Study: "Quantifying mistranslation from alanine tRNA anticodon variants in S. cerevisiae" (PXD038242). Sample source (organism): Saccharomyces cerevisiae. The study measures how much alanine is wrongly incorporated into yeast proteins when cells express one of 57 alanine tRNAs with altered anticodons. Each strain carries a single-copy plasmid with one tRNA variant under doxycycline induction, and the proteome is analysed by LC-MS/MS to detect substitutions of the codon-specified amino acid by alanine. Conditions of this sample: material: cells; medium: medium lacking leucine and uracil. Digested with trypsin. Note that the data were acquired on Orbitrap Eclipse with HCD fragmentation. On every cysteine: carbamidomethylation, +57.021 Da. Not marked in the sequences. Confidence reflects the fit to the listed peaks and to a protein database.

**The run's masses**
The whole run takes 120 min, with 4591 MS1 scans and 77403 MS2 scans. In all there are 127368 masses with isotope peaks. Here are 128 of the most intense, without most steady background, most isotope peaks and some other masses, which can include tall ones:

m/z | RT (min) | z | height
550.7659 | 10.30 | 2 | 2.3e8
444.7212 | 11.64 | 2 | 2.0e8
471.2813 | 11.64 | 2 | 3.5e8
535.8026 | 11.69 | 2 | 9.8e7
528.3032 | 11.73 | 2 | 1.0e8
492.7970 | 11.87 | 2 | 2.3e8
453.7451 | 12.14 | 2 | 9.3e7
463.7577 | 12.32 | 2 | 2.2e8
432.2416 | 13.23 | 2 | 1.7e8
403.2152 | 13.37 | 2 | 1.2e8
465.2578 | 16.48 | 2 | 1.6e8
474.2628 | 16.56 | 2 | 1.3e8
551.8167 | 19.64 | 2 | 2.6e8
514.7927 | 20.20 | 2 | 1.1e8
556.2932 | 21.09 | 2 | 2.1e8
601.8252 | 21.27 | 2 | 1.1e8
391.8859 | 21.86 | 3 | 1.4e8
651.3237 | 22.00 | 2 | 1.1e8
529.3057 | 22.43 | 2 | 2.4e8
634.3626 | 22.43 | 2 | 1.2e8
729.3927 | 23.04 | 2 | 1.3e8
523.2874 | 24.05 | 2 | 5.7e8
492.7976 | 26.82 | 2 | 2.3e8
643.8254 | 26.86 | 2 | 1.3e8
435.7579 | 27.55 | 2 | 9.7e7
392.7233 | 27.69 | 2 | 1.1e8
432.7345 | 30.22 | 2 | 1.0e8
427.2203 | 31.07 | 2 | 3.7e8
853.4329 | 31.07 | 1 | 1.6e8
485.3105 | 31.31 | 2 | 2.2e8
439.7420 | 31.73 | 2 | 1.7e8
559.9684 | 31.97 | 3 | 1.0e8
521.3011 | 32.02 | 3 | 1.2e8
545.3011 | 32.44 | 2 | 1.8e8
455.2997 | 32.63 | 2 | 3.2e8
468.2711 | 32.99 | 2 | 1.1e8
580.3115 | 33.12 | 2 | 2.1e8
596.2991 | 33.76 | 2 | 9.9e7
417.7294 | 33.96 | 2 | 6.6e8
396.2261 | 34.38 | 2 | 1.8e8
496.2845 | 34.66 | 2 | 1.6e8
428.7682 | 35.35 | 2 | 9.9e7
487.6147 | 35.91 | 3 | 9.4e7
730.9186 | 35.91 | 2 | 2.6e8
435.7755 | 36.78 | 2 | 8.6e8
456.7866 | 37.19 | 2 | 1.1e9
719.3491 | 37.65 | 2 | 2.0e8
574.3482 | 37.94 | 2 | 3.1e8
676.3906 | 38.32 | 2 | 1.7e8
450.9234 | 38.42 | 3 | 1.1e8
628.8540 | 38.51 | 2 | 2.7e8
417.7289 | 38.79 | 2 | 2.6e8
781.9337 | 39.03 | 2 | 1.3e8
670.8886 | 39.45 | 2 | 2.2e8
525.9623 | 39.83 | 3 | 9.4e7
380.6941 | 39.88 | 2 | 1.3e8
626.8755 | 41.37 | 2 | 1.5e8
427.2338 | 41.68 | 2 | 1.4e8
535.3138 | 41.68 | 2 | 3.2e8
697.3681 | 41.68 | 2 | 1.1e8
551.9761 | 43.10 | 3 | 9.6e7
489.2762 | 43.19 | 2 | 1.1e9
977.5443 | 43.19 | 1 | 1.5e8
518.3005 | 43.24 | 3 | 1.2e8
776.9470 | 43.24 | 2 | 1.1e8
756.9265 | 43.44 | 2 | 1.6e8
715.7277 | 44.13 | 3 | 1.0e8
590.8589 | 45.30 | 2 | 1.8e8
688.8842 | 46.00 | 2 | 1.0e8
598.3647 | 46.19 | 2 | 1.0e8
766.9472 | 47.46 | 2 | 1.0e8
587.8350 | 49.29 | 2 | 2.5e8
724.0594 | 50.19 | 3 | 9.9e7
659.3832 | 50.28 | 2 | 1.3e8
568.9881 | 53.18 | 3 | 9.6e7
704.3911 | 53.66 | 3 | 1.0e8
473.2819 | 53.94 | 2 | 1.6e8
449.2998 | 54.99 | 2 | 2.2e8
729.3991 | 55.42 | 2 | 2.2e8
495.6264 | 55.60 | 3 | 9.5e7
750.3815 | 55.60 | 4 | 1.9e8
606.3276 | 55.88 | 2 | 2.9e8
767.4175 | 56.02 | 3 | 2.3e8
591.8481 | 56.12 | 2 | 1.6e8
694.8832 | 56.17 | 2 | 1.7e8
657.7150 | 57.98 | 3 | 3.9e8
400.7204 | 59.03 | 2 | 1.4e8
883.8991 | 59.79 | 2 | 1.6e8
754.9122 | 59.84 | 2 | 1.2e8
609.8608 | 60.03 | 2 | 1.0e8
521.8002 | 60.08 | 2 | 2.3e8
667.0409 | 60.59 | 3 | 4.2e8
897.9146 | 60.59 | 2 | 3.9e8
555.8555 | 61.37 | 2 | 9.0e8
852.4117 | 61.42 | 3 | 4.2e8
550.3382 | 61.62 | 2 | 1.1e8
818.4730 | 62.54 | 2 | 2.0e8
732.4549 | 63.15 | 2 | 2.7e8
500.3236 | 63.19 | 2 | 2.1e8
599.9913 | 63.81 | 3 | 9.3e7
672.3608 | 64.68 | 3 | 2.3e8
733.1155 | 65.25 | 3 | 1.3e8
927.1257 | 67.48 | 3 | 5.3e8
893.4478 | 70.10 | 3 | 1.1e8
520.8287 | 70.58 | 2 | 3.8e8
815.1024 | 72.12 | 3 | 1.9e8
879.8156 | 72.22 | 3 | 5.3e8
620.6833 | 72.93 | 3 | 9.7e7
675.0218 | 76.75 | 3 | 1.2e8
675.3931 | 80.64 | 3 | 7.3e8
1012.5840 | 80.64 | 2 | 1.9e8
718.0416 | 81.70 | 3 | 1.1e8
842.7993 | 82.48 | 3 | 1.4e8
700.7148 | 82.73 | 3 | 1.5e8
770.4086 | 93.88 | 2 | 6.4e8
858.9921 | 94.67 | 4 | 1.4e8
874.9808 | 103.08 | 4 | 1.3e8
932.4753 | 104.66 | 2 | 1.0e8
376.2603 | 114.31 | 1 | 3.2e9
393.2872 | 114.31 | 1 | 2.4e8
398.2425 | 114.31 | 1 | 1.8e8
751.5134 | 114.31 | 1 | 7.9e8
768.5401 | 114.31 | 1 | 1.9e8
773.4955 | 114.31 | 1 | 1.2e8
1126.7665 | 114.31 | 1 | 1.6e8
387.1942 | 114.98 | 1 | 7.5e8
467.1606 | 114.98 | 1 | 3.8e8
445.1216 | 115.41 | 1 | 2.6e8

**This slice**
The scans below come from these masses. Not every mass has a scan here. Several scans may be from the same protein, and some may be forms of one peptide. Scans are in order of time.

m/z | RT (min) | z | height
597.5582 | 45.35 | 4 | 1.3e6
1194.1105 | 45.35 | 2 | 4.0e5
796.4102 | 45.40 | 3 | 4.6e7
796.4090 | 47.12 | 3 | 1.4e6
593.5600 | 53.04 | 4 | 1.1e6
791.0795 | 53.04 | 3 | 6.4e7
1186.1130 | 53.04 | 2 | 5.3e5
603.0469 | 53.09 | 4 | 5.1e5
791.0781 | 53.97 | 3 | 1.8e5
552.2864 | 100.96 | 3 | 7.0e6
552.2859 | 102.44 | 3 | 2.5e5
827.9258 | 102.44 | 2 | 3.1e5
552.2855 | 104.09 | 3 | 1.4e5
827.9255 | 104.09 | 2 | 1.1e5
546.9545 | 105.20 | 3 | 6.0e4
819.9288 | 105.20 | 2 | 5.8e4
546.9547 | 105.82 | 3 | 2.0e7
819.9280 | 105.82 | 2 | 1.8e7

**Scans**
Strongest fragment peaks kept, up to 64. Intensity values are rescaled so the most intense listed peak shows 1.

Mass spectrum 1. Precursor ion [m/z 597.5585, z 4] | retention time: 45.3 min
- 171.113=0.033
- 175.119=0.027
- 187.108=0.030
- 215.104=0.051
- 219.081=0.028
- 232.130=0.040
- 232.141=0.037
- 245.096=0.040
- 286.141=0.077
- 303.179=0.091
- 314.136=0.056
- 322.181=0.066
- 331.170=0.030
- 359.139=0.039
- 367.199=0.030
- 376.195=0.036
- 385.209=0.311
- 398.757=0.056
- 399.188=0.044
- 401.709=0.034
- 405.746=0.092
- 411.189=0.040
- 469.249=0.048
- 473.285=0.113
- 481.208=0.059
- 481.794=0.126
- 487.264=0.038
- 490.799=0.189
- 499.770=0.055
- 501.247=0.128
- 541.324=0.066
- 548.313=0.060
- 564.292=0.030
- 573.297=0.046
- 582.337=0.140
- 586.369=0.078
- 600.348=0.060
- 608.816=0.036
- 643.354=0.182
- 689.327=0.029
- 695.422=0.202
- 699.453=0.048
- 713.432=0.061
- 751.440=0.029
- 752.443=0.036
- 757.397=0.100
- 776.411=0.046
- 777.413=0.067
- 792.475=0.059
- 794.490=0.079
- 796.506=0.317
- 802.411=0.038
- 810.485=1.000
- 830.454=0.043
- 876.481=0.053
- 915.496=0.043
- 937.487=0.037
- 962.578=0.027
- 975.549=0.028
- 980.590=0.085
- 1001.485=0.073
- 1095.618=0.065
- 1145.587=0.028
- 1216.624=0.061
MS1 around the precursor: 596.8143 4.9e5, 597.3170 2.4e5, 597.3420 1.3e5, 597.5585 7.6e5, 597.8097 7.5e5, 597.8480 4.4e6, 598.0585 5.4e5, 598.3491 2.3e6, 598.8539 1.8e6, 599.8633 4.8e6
Interpretation: VAPEEHPVLLTEAPM[Oxidation]NPK[Acetyl]SNR [fairly confident, 90%]
Protein: Actin (ACT1, P60010)
Assignments: 171.113 b2, 175.119 y1, 322.181 y5(2+), 376.195 y3, 469.249 y8-64(2+), 501.247 y8(2+), 643.354 y5, 757.397 y6, 937.487 y8-64, 1001.485 y8

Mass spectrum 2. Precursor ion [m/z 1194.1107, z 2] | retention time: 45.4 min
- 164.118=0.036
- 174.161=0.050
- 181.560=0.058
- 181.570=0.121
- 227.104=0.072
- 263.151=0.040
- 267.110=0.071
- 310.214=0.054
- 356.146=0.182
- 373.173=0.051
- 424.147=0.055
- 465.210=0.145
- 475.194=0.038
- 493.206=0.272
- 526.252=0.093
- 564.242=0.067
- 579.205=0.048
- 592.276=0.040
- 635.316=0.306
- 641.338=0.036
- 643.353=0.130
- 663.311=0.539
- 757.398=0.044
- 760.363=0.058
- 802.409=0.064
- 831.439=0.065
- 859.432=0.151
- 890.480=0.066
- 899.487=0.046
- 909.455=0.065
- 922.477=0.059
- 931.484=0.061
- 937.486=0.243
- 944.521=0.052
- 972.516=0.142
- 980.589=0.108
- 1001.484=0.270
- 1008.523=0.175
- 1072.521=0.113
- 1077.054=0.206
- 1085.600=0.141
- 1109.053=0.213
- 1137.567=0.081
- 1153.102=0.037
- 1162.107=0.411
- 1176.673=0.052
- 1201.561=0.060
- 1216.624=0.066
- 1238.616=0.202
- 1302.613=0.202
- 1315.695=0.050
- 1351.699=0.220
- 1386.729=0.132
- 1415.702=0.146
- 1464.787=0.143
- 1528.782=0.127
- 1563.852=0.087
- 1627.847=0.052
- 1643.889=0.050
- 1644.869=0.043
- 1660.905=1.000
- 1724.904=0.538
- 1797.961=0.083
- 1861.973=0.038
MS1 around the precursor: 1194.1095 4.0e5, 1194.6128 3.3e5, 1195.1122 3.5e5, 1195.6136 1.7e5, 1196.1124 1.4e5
The same neutral mass as scan 1, in a different charge state and at about the same time. The peaks in common include scan 1's y5, y6 and y8.
Interpretation: VAPEEHPVLLTEAPM[Oxidation]NPK[Acetyl]SNR [confident, 99%]
Protein: Actin (ACT1, P60010)
Assignments: 310.214 int. PVL, 356.146 int. PEE, 493.206 int. PEEH, 526.252 b5, 592.276 y10-18(2+), 635.316 a6, 643.353 y5, 663.311 b6, 757.398 y6, 760.363 b7, 831.439 a8, 859.432 b8, 899.487 y16-64(2+), 922.477 y16-18(2+), 931.484 y16(2+), 937.486 y8-64, 944.521 a9, 972.516 b9, 1001.484 y8, 1008.523 y9-64, 1072.521 y9, 1077.054 y19-64(2+), 1085.600 b10, 1109.053 y19(2+), 1137.567 y10-64, 1162.107 precursor-64(2+), 1201.561 y10, 1238.616 y11-64, 1302.613 y11, 1315.695 b12, 1351.699 y12-64, 1386.729 b13, 1415.702 y12, 1464.787 y13-64, 1528.782 y13, 1563.852 y14-64, 1627.847 y14, 1660.905 y15-64, 1724.904 y15, 1797.961 y16-64, 1861.973 y16

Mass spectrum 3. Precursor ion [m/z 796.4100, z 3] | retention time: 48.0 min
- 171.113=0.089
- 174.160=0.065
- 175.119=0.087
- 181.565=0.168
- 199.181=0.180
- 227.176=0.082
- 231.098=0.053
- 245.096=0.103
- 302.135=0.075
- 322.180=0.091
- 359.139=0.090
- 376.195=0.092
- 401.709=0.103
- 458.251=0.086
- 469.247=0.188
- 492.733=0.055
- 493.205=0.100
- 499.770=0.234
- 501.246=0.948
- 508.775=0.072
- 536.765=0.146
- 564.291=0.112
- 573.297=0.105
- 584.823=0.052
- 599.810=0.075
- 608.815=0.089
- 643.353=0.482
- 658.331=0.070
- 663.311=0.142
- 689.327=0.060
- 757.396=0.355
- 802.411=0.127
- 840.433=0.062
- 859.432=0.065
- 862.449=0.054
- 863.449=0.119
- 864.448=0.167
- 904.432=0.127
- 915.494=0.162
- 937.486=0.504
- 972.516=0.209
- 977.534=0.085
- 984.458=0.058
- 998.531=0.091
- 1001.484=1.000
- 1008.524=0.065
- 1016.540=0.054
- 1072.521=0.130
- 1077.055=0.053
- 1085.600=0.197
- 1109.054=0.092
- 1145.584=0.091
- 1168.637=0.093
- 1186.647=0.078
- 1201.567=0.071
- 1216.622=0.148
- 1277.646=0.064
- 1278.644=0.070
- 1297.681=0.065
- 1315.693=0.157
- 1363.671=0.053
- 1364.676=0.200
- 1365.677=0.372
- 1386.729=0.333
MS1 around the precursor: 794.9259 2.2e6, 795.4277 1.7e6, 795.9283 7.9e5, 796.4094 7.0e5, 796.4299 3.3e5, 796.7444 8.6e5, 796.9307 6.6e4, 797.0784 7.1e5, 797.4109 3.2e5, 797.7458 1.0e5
Same neutral mass as scan 2, at another charge, but 3 min later. The peaks in common include that scan's b12, b13, y5, y6, y8, y9, y10 and y19(2+).
Interpretation: VAPEEHPVLLTEAPM[Oxidation]NPK[Acetyl]SNR [confident, 99%]
Protein: Actin (ACT1, P60010)
Assignments: 171.113 b2, 175.119 y1, 199.181 int. LL-28, 227.176 int. LL, 231.098 int. TE, 245.096 int. PM[Oxidation], 302.135 int. TEA, 322.180 y5(2+), 359.139 int. PM[Oxidation]N, 376.195 y3, 469.247 y8-64(2+), 492.733 y8-17(2+), 493.205 int. PEEH, 501.246 y8(2+), 536.765 y9(2+), 584.823 b11-18(2+), 643.353 y5, 663.311 b6, 689.327 int. PEEHPV, 757.396 y6, 840.433 y7-64, 859.432 b8, 904.432 y7, 937.486 y8-64, 972.516 b9, 984.458 y8-17, 1001.484 y8, 1008.524 y9-64, 1072.521 y9, 1077.055 y19-64(2+), 1085.600 b10, 1109.054 y19(2+), 1168.637 b11-18, 1186.647 b11, 1201.567 y10, 1297.681 b12-18, 1315.693 b12, 1386.729 b13

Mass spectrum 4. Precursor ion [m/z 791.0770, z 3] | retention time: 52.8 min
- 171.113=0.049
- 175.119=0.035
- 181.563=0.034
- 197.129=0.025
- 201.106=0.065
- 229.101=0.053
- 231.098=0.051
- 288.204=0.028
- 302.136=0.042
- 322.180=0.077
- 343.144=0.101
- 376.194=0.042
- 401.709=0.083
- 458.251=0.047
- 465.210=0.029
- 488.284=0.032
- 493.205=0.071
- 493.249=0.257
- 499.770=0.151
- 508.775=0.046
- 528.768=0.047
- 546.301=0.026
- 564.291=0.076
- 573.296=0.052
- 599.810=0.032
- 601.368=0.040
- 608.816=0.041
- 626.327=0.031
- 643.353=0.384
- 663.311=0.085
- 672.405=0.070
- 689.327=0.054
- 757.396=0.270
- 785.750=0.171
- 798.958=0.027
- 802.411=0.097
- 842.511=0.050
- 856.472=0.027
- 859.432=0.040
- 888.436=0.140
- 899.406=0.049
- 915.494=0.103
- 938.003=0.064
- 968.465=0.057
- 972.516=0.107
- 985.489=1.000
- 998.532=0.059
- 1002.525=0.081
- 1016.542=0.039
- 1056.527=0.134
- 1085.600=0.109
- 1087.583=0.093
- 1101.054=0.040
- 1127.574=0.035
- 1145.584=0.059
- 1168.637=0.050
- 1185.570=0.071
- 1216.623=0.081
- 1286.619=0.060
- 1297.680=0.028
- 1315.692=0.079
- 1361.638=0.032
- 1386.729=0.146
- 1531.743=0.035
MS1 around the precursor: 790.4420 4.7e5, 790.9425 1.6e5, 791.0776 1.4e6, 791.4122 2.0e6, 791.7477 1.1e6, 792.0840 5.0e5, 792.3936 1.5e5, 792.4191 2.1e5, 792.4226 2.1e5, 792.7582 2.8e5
Compared with scan 1, this peptide measures about 16.00 Da lighter. Shared peaks include that scan's b2, y1, y3, y5, y5(2+) and y6. Shifted by that mass, divided by the ion's charge: scan 1's y8 to 985.489, y8(2+) to 493.249.
Interpretation: VAPEEHPVLLTEAPMNPK[Acetyl]SNR [confident, 99%]
Protein: Actin (ACT1, P60010)
Assignments: 171.113 b2, 175.119 y1, 197.129 int. PV, 201.106 int. PM-28, 229.101 int. PM, 231.098 int. TE, 302.136 int. TEA, 322.180 y5(2+), 343.144 int. PMN, 376.194 y3, 493.205 int. PEEH, 493.249 y8(2+), 528.768 y9(2+), 546.301 y4, 626.327 y5-17, 643.353 y5, 663.311 b6, 689.327 int. PEEHPV, 757.396 y6, 859.432 b8, 888.436 y7, 968.465 y8-17, 972.516 b9, 985.489 y8, 1056.527 y9, 1085.600 b10, 1101.054 y19(2+), 1127.574 y20-18(2+), 1168.637 b11-18, 1185.570 y10, 1286.619 y11, 1297.680 b12-18, 1315.692 b12, 1386.729 b13

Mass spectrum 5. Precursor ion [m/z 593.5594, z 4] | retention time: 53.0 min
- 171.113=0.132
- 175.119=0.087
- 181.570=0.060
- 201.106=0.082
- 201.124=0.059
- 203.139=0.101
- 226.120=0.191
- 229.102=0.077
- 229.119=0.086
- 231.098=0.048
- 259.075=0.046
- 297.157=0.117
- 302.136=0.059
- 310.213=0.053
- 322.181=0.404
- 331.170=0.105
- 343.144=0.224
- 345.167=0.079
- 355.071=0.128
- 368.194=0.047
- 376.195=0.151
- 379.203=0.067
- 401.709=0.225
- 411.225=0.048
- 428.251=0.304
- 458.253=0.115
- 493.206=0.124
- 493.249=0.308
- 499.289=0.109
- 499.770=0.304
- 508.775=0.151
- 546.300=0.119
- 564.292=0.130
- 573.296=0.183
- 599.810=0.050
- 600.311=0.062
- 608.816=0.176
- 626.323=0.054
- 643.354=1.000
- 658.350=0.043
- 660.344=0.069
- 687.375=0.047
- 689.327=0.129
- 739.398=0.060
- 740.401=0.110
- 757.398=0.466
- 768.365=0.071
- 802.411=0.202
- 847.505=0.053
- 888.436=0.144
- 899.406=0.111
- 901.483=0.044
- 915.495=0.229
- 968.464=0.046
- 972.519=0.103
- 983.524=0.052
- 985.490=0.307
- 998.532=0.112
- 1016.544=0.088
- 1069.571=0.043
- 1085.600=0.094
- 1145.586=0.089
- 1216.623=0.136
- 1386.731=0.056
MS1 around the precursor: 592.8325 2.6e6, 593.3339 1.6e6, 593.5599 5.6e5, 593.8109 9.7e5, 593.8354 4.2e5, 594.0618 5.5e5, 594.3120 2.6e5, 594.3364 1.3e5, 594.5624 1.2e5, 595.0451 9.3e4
The same neutral mass as scan 4, at another charge and at about the same time. The peaks in common include scan 4's y3, y4, y5, y5(2+), y6, y7, y8 and y8(2+).
Interpretation: VAPEEHPVLLTEAPMNPK[Acetyl]SNR [confident, 99%]
Protein: Actin (ACT1, P60010)
Assignments: 171.113 b2, 175.119 y1, 201.106 int. PM-28, 229.102 int. PM, 231.098 int. TE, 302.136 int. TEA, 310.213 int. PVL, 322.181 y5(2+), 343.144 int. PMN, 376.195 y3, 379.203 y6(2+), 493.206 int. PEEH, 493.249 y8(2+), 546.300 y4, 626.323 y5-17, 643.354 y5, 658.350 b12(2+), 689.327 int. PEEHPV, 757.398 y6, 888.436 y7, 968.464 y8-17, 972.519 b9, 985.490 y8, 1085.600 b10, 1386.731 b13

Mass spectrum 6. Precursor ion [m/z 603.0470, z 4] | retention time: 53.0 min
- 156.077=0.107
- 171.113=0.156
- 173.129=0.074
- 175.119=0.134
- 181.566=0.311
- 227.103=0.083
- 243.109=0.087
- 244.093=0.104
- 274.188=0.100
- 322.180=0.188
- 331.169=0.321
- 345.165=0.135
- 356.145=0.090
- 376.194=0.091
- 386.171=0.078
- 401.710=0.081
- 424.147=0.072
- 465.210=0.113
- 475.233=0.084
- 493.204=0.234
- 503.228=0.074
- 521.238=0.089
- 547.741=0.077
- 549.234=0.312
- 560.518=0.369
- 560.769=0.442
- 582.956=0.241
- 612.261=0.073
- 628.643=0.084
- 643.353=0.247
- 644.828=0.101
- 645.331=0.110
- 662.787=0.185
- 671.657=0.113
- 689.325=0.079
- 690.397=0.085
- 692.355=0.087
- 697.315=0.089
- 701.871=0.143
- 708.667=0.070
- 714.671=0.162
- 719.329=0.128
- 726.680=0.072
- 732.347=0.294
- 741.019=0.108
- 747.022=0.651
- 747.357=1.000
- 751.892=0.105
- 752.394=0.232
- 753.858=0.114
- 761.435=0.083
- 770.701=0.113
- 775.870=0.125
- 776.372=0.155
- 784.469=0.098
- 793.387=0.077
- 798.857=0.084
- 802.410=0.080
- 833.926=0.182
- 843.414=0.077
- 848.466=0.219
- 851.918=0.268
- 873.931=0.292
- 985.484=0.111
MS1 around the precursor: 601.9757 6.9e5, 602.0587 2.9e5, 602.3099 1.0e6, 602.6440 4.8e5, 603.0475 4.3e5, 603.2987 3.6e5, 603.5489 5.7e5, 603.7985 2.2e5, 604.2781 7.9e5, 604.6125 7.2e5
Interpretation: unassigned

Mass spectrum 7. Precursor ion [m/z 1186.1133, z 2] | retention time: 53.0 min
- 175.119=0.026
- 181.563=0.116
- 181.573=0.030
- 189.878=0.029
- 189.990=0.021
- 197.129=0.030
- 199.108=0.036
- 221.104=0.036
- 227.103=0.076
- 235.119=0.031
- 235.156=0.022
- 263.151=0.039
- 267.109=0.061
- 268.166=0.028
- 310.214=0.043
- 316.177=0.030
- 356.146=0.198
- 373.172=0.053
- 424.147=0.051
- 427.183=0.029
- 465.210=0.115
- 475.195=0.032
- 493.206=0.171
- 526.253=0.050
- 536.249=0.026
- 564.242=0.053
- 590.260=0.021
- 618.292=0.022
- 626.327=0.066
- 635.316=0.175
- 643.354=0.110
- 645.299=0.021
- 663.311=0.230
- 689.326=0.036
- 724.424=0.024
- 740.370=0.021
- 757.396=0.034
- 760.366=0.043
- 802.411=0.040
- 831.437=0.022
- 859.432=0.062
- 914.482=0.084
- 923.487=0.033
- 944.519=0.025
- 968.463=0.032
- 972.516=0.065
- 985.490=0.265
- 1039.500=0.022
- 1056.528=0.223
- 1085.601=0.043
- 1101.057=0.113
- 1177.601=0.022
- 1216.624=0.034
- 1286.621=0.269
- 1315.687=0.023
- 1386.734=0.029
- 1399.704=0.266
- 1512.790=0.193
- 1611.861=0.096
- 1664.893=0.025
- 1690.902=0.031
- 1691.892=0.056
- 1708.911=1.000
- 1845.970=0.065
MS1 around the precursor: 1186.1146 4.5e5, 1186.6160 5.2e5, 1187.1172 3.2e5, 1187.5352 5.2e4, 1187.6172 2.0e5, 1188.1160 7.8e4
The same neutral mass as scan 4, in a different charge state and at about the same time. The peaks in common include scan 4's b13, y1, y5, y6, y8, y9, y11 and y19(2+).
Interpretation: VAPEEHPVLLTEAPMNPK[Acetyl]SNR [confident, 99%]
Protein: Actin (ACT1, P60010)
Assignments: 175.119 y1, 197.129 int. PV, 199.108 int. PE-28, 227.103 int. PE, 235.119 int. HP, 267.109 int. EH, 268.166 b3, 310.214 int. PVL, 356.146 int. PEE, 427.183 int. APEE, 493.206 int. PEEH, 526.253 b5, 590.260 int. PEEHP, 626.327 y5-17, 635.316 a6, 643.354 y5, 645.299 b6-18, 663.311 b6, 689.326 int. PEEHPV, 740.370 y6-17, 757.396 y6, 760.366 b7, 831.437 a8, 859.432 b8, 914.482 y16-18(2+), 923.487 y16(2+), 944.519 a9, 968.463 y8-17, 972.516 b9, 985.490 y8, 1039.500 y9-17, 1056.528 y9, 1085.601 b10, 1101.057 y19(2+), 1177.601 precursor-17(2+), 1286.621 y11, 1315.687 b12, 1386.734 b13, 1399.704 y12, 1512.790 y13, 1611.861 y14, 1690.902 y15-18, 1691.892 y15-17, 1708.911 y15, 1845.970 y16

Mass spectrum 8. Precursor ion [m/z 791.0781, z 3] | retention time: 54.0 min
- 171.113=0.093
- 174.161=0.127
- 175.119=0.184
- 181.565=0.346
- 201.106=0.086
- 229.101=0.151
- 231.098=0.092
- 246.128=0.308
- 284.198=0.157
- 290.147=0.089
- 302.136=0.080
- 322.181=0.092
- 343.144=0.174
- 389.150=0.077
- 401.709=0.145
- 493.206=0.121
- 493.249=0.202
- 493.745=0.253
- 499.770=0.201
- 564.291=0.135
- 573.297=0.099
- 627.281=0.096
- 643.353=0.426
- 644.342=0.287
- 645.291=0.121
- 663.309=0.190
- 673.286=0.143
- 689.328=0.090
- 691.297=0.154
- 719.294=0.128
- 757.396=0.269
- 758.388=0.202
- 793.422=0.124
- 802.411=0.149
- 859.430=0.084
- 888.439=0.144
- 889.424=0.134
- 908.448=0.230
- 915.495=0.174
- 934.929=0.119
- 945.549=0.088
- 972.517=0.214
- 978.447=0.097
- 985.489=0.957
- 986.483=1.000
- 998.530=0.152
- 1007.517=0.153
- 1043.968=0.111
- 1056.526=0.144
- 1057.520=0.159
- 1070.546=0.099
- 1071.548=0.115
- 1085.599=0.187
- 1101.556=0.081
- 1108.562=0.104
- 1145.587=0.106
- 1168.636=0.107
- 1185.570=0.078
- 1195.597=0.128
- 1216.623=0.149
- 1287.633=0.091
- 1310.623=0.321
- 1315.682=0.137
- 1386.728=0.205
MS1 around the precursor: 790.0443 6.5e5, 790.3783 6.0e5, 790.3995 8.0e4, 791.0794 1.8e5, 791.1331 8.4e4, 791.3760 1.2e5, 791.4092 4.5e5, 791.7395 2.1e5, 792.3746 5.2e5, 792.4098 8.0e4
The same neutral mass as scan 7, at another charge. Recurring here: that scan's b10, b12, b13, y1, y5, y6, y8 and y9.
Interpretation: VAPEEHPVLLTEAPMNPK[Acetyl]SNR [confident, 99%]
Protein: Actin (ACT1, P60010)
Assignments: 171.113 b2, 175.119 y1, 302.136 int. TEA, 322.181 y5(2+), 343.144 int. PMN, 493.206 int. PEEH, 493.249 y8(2+), 643.353 y5, 663.309 b6, 689.328 int. PEEHPV, 757.396 y6, 859.430 b8, 888.439 y7, 972.517 b9, 985.489 y8, 1056.526 y9, 1057.520 y9 isotope, 1085.599 b10, 1168.636 b11-18, 1185.570 y10, 1315.682 b12, 1386.728 b13

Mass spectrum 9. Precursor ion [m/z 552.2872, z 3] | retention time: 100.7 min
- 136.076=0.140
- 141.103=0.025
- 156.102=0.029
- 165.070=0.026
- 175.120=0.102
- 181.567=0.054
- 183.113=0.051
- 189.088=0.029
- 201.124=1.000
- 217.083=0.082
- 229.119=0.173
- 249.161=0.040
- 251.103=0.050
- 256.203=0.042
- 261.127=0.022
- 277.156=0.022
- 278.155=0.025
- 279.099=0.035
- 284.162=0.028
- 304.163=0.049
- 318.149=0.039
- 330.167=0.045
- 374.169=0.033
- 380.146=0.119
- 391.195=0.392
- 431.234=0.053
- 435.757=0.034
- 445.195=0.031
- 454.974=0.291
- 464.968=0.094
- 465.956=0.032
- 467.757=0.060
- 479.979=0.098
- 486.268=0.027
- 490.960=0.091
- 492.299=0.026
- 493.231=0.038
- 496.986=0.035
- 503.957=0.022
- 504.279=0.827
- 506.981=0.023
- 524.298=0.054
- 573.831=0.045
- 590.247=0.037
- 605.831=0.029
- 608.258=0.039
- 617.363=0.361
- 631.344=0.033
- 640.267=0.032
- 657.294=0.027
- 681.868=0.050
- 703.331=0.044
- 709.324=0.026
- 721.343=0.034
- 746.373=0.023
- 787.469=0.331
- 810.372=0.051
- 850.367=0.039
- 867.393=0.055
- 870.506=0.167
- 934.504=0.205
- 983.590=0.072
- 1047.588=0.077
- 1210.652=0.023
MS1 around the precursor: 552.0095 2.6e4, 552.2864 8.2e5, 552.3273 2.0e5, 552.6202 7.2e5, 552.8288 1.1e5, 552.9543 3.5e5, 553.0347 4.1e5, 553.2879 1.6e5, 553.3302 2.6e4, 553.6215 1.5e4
Interpretation: DLTDYLM[Oxidation]K[Acetyl]ILSER [confident, 99%]
Protein: Actin (ACT1, P60010)
Assignments: 136.076 Y immonium, 175.120 y1, 189.088 int. TD-28, 201.124 a2, 217.083 int. TD, 229.119 b2, 249.161 int. YL-28, 251.103 int. DY-28, 261.127 int. LM[Oxidation], 277.156 int. YL, 279.099 int. DY, 304.163 y2, 318.149 int. M[Oxidation]K[Acetyl], 330.167 b3, 374.169 y3-17, 380.146 int. TDY, 391.195 y3, 431.234 int. LM[Oxidation]K[Acetyl], 435.757 y7-64(2+), 445.195 b4, 467.757 y7(2+), 486.268 y4-18, 492.299 y8-64(2+), 493.231 int. LTDY, 504.279 y4, 524.298 y8(2+), 573.831 y9-64(2+), 590.247 b5-18, 605.831 y9(2+), 608.258 b5, 617.363 y5, 703.331 b6-18, 721.343 b6, 787.469 y6, 850.367 b7-18, 870.506 y7-64, 934.504 y7, 983.590 y8-64, 1047.588 y8, 1210.652 y9

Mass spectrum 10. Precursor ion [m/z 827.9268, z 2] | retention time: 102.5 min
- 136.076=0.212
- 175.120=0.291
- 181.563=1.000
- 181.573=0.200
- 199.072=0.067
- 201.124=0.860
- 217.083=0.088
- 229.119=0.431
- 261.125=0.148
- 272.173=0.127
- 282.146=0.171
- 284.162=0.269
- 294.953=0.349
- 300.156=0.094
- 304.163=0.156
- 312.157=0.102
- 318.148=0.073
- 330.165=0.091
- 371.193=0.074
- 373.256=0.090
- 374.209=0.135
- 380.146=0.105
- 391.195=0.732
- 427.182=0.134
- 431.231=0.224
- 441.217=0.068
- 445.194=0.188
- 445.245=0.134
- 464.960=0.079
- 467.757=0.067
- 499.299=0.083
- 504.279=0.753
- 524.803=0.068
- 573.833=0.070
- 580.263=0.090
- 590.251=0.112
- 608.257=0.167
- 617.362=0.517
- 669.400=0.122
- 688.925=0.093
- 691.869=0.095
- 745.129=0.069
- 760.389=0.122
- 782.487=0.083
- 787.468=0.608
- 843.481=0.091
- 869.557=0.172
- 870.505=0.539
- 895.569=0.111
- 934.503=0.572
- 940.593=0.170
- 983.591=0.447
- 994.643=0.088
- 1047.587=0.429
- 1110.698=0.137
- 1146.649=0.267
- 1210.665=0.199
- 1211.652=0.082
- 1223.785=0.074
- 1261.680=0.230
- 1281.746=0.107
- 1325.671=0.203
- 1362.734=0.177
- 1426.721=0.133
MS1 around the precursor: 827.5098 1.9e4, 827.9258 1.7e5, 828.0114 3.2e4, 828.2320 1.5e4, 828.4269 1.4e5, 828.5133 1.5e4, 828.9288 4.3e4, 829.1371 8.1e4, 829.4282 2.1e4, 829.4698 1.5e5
Same neutral mass as scan 9, in a different charge state, but 2 min later. The peaks in common include that scan's y2, y3, y4, y5, y6, y7, y7(2+) and y8.
Interpretation: DLTDYLM[Oxidation]K[Acetyl]ILSER [confident, 99%]
Protein: Actin (ACT1, P60010)
Assignments: 136.076 Y immonium, 175.120 y1, 199.072 int. TD-18, 201.124 a2, 217.083 int. TD, 229.119 b2, 261.125 int. LM[Oxidation], 304.163 y2, 312.157 b3-18, 318.148 int. M[Oxidation]K[Acetyl], 330.165 b3, 380.146 int. TDY, 391.195 y3, 427.182 b4-18, 431.231 int. LM[Oxidation]K[Acetyl], 445.194 b4, 467.757 y7(2+), 504.279 y4, 580.263 a5, 590.251 b5-18, 608.257 b5, 617.362 y5, 787.468 y6, 870.505 y7-64, 934.503 y7, 983.591 y8-64, 1047.587 y8, 1146.649 y9-64, 1261.680 y10-64, 1325.671 y10, 1362.734 y11-64, 1426.721 y11

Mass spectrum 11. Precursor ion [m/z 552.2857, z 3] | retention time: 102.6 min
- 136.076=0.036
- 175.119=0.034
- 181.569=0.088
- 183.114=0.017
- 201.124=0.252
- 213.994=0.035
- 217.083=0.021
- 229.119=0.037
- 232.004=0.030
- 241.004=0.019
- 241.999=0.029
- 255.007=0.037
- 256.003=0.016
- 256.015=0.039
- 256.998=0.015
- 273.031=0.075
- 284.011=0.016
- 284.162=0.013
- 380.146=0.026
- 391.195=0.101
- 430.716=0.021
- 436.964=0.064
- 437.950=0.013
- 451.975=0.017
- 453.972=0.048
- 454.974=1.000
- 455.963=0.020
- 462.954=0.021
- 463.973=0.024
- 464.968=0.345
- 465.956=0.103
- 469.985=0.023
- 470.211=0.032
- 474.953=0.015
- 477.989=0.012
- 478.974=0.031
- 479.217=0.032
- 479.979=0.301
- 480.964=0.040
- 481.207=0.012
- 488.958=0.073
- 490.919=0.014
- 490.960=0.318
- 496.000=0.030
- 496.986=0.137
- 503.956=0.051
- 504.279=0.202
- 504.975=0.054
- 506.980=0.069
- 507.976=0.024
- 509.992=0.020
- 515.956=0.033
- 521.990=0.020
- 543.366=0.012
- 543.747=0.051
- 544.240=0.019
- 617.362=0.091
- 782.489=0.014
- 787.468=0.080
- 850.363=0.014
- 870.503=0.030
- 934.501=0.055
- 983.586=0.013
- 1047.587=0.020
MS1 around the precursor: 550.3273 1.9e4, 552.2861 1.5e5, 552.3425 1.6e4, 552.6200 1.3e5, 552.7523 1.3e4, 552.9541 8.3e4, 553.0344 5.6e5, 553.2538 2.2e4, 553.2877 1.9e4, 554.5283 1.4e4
The same neutral mass as scan 10, in a different charge state and at about the same time. The peaks in common include scan 10's b2, y1, y3, y4, y5, y6, y7 and y8.
Interpretation: DLTDYLM[Oxidation]K[Acetyl]ILSER [confident, 99%]
Protein: Actin (ACT1, P60010)
Assignments: 136.076 Y immonium, 175.119 y1, 201.124 a2, 229.119 b2, 380.146 int. TDY, 391.195 y3, 504.279 y4, 617.362 y5, 787.468 y6, 850.363 b7-18, 870.503 y7-64, 934.501 y7, 983.586 y8-64, 1047.587 y8

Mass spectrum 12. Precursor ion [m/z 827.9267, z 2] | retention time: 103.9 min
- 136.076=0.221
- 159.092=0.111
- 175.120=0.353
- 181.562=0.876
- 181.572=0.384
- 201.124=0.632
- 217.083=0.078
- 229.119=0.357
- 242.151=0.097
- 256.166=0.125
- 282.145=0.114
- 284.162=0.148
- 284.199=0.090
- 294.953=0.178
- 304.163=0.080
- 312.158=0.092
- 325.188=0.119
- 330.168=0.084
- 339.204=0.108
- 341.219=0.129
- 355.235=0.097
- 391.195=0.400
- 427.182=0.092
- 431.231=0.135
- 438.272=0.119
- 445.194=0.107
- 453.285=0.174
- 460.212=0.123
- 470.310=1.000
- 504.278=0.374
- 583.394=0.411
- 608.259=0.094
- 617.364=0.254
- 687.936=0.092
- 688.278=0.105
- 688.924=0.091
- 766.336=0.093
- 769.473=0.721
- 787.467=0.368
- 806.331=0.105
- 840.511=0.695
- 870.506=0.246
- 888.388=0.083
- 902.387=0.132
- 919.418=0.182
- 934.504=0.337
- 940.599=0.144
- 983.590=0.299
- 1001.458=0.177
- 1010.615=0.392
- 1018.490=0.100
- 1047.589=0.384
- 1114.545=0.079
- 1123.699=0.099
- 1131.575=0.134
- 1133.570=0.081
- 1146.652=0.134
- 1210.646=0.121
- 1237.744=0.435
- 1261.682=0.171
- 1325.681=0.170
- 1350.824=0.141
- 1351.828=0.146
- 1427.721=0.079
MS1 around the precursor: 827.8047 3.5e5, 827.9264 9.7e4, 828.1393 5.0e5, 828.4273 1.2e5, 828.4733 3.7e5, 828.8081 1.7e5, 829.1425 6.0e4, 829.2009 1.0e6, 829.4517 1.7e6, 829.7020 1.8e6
Same precursor as scan 10. Recurring here: scan 10's y2, y3, y4, y5, y6, y7, y8 and y10.
Interpretation: DLTDYLM[Oxidation]K[Acetyl]ILSER [confident, 99%]
Protein: Actin (ACT1, P60010)
Assignments: 136.076 Y immonium, 175.120 y1, 201.124 a2, 229.119 b2, 304.163 y2, 312.158 b3-18, 330.168 b3, 391.195 y3, 427.182 b4-18, 431.231 int. LM[Oxidation]K[Acetyl], 445.194 b4, 504.278 y4, 608.259 b5, 617.364 y5, 787.467 y6, 870.506 y7-64, 934.504 y7, 983.590 y8-64, 1047.589 y8, 1146.652 y9-64, 1210.646 y9, 1261.682 y10-64, 1325.681 y10

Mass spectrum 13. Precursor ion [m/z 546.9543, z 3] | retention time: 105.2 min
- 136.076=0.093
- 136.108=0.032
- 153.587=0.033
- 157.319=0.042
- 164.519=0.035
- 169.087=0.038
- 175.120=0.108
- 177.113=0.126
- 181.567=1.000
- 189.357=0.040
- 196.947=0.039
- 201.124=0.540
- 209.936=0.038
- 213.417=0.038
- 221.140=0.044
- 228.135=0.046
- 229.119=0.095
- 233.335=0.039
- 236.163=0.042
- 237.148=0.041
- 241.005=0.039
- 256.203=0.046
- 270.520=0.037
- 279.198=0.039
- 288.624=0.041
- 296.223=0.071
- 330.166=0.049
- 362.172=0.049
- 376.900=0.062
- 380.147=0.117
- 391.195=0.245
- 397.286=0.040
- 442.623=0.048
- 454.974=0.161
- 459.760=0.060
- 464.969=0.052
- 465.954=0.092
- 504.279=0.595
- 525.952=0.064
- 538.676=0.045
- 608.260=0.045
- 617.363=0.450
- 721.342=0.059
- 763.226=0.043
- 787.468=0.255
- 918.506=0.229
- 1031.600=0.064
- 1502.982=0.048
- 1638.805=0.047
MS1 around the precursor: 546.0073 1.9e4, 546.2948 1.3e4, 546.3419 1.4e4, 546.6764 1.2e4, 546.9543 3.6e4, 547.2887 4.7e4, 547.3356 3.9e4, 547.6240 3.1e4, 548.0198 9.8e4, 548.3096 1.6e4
Against scan 11, this peptide measures about 15.99 Da lighter. Recurring here: scan 11's b2, y1, y3, y4, y5 and y6. Moved by the same mass: scan 11's y7 to 918.506, y8 to 1031.600.
Interpretation: DLTDYLMK[Acetyl]ILSER [confident, 99%]
Protein: Actin (ACT1, P60010)
Assignments: 136.076 Y immonium, 175.120 y1, 201.124 a2, 229.119 b2, 330.166 b3, 380.147 int. TDY, 391.195 y3, 459.760 y7(2+), 504.279 y4, 608.260 b5, 617.363 y5, 721.342 b6, 787.468 y6, 918.506 y7, 1031.600 y8

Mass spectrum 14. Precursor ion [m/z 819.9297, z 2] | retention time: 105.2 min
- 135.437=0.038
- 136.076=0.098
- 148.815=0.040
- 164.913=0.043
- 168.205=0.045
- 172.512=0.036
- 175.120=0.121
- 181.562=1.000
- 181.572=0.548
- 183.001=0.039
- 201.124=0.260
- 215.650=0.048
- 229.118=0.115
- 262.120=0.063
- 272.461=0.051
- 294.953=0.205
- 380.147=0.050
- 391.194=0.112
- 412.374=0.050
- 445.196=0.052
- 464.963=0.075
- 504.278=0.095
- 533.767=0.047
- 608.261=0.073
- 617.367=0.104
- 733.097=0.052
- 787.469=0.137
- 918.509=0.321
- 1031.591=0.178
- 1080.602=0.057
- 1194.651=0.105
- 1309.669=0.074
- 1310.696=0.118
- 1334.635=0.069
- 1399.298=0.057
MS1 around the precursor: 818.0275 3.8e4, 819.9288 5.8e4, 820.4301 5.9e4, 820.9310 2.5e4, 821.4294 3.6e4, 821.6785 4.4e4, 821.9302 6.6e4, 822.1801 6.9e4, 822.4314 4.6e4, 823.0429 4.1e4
The same neutral mass as scan 13, in a different charge state and at about the same time. Recurring here: that scan's b5, y1, y3, y4, y5, y6, y7 and y8.
Interpretation: DLTDYLMK[Acetyl]ILSER [confident, 99%]
Protein: Actin (ACT1, P60010)
Assignments: 136.076 Y immonium, 175.120 y1, 201.124 a2, 229.118 b2, 380.147 int. TDY, 391.194 y3, 445.196 b4, 504.278 y4, 608.261 b5, 617.367 y5, 787.469 y6, 918.509 y7, 1031.591 y8, 1194.651 y9, 1309.669 y10

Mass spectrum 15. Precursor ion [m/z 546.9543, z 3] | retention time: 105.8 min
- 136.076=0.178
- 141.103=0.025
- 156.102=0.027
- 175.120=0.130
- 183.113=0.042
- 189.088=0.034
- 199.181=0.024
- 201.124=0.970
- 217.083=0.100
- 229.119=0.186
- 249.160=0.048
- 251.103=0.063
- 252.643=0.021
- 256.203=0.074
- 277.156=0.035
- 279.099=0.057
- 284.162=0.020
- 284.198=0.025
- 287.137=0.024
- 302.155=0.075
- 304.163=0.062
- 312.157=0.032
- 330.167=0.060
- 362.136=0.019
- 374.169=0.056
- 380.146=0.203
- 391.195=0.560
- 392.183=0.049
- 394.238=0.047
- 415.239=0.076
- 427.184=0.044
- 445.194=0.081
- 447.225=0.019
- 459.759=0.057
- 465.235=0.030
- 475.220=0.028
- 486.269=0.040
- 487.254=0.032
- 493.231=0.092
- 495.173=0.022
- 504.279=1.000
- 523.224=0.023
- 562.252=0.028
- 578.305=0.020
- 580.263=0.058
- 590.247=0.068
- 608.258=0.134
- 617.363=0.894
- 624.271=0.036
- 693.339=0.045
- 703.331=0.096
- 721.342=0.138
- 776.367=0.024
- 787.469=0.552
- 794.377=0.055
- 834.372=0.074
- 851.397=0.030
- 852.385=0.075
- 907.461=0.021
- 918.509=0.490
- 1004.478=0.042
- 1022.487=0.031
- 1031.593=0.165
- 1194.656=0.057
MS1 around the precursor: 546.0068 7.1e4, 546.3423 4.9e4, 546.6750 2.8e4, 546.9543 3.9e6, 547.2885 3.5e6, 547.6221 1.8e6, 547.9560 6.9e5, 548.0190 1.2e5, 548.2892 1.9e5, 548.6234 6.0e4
Same precursor as scan 13. The peaks in common include scan 13's y1, y3, y4, y5, y6, y7, y7(2+) and y8.
Interpretation: DLTDYLMK[Acetyl]ILSER [confident, 99%]
Protein: Actin (ACT1, P60010)
Assignments: 136.076 Y immonium, 175.120 y1, 189.088 int. TD-28, 201.124 a2, 217.083 int. TD, 229.119 b2, 249.160 int. YL-28, 251.103 int. DY-28, 252.643 y4(2+), 256.203 int. K[Acetyl]I-28, 277.156 int. YL, 279.099 int. DY, 284.198 int. K[Acetyl]I, 287.137 y2-17, 302.155 int. MK[Acetyl], 304.163 y2, 312.157 b3-18, 330.167 b3, 362.136 int. TDY-18, 374.169 y3-17, 380.146 int. TDY, 391.195 y3, 392.183 int. DYL, 394.238 y6(2+), 415.239 int. LMK[Acetyl], 427.184 b4-18, 445.194 b4, 459.759 y7(2+), 486.269 y4-18, 487.254 y4-17, 493.231 int. LTDY, 504.279 y4, 523.224 int. DYLM, 578.305 int. YLMK[Acetyl], 580.263 a5, 590.247 b5-18, 608.258 b5, 617.363 y5, 703.331 b6-18, 721.342 b6, 787.469 y6, 834.372 b7-18, 852.385 b7, 918.509 y7, 1004.478 b8-18, 1022.487 b8, 1031.593 y8, 1194.656 y9

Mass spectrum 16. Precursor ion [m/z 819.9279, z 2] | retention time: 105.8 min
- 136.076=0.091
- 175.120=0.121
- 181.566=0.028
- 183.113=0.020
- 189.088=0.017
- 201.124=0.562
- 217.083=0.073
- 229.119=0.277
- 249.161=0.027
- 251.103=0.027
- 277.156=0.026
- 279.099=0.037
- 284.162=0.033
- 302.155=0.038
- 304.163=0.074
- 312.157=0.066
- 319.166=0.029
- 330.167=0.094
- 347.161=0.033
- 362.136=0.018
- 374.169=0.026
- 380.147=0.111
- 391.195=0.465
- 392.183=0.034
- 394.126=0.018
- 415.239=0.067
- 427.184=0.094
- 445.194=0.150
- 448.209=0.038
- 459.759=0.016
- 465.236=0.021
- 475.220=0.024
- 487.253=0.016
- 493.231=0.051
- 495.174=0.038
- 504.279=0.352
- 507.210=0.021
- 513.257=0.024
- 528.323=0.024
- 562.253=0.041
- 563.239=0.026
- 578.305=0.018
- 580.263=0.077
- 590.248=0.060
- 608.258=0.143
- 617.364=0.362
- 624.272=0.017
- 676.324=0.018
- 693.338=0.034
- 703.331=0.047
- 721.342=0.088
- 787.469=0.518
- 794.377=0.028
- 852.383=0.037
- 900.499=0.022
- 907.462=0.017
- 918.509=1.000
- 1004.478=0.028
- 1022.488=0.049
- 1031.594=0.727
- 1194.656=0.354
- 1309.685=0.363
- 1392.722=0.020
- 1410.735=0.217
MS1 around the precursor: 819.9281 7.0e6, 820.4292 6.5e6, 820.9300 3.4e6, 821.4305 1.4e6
The same neutral mass as scan 13, in a different charge state. Shared peaks include that scan's y1, y3, y4, y5, y6, y7, y7(2+) and y8.
Interpretation: DLTDYLMK[Acetyl]ILSER [confident, 99%]
Protein: Actin (ACT1, P60010)
Assignments: 136.076 Y immonium, 175.120 y1, 189.088 int. TD-28, 201.124 a2, 217.083 int. TD, 229.119 b2, 249.161 int. YL-28, 251.103 int. DY-28, 277.156 int. YL, 279.099 int. DY, 302.155 int. MK[Acetyl], 304.163 y2, 312.157 b3-18, 330.167 b3, 362.136 int. TDY-18, 374.169 y3-17, 380.147 int. TDY, 391.195 y3, 392.183 int. DYL, 415.239 int. LMK[Acetyl], 427.184 b4-18, 445.194 b4, 459.759 y7(2+), 487.253 y4-17, 493.231 int. LTDY, 504.279 y4, 528.323 int. LMK[Acetyl]I, 578.305 int. YLMK[Acetyl], 580.263 a5, 590.248 b5-18, 608.258 b5, 617.364 y5, 703.331 b6-18, 721.342 b6, 787.469 y6, 852.383 b7, 900.499 y7-18, 918.509 y7, 1004.478 b8-18, 1022.488 b8, 1031.594 y8, 1194.656 y9, 1309.685 y10, 1392.722 y11-18, 1410.735 y11

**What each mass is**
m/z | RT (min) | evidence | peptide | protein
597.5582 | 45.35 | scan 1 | VAPEEHPVLLTEAPM[Oxidation]NPK[Acetyl]SNR | ACT1
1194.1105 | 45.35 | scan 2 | VAPEEHPVLLTEAPM[Oxidation]NPK[Acetyl]SNR | ACT1
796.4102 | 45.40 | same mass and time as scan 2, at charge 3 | VAPEEHPVLLTEAPM[Oxidation]NPK[Acetyl]SNR | ACT1
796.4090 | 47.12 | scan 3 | VAPEEHPVLLTEAPM[Oxidation]NPK[Acetyl]SNR | ACT1
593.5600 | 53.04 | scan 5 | VAPEEHPVLLTEAPMNPK[Acetyl]SNR | ACT1
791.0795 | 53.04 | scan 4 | VAPEEHPVLLTEAPMNPK[Acetyl]SNR | ACT1
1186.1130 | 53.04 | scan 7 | VAPEEHPVLLTEAPMNPK[Acetyl]SNR | ACT1
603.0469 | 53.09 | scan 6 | no label | -
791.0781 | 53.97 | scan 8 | VAPEEHPVLLTEAPMNPK[Acetyl]SNR | ACT1
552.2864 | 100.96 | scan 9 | DLTDYLM[Oxidation]K[Acetyl]ILSER | ACT1
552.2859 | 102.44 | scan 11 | DLTDYLM[Oxidation]K[Acetyl]ILSER | ACT1
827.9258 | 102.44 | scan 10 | DLTDYLM[Oxidation]K[Acetyl]ILSER | ACT1
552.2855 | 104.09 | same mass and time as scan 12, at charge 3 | DLTDYLM[Oxidation]K[Acetyl]ILSER | ACT1
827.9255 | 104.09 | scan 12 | DLTDYLM[Oxidation]K[Acetyl]ILSER | ACT1
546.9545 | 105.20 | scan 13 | DLTDYLMK[Acetyl]ILSER | ACT1
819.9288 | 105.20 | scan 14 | DLTDYLMK[Acetyl]ILSER | ACT1
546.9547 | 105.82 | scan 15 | DLTDYLMK[Acetyl]ILSER | ACT1
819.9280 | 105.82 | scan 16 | DLTDYLMK[Acetyl]ILSER | ACT1

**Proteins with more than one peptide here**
- Scans 1, 2, 3, 4, 5, 7, 8, 9, 10, 11, 12, 13, 14, 15 and 16: 2 peptides of Actin (ACT1, P60010). These scans cover residues 96-116 and 184-196 of its 375 residues.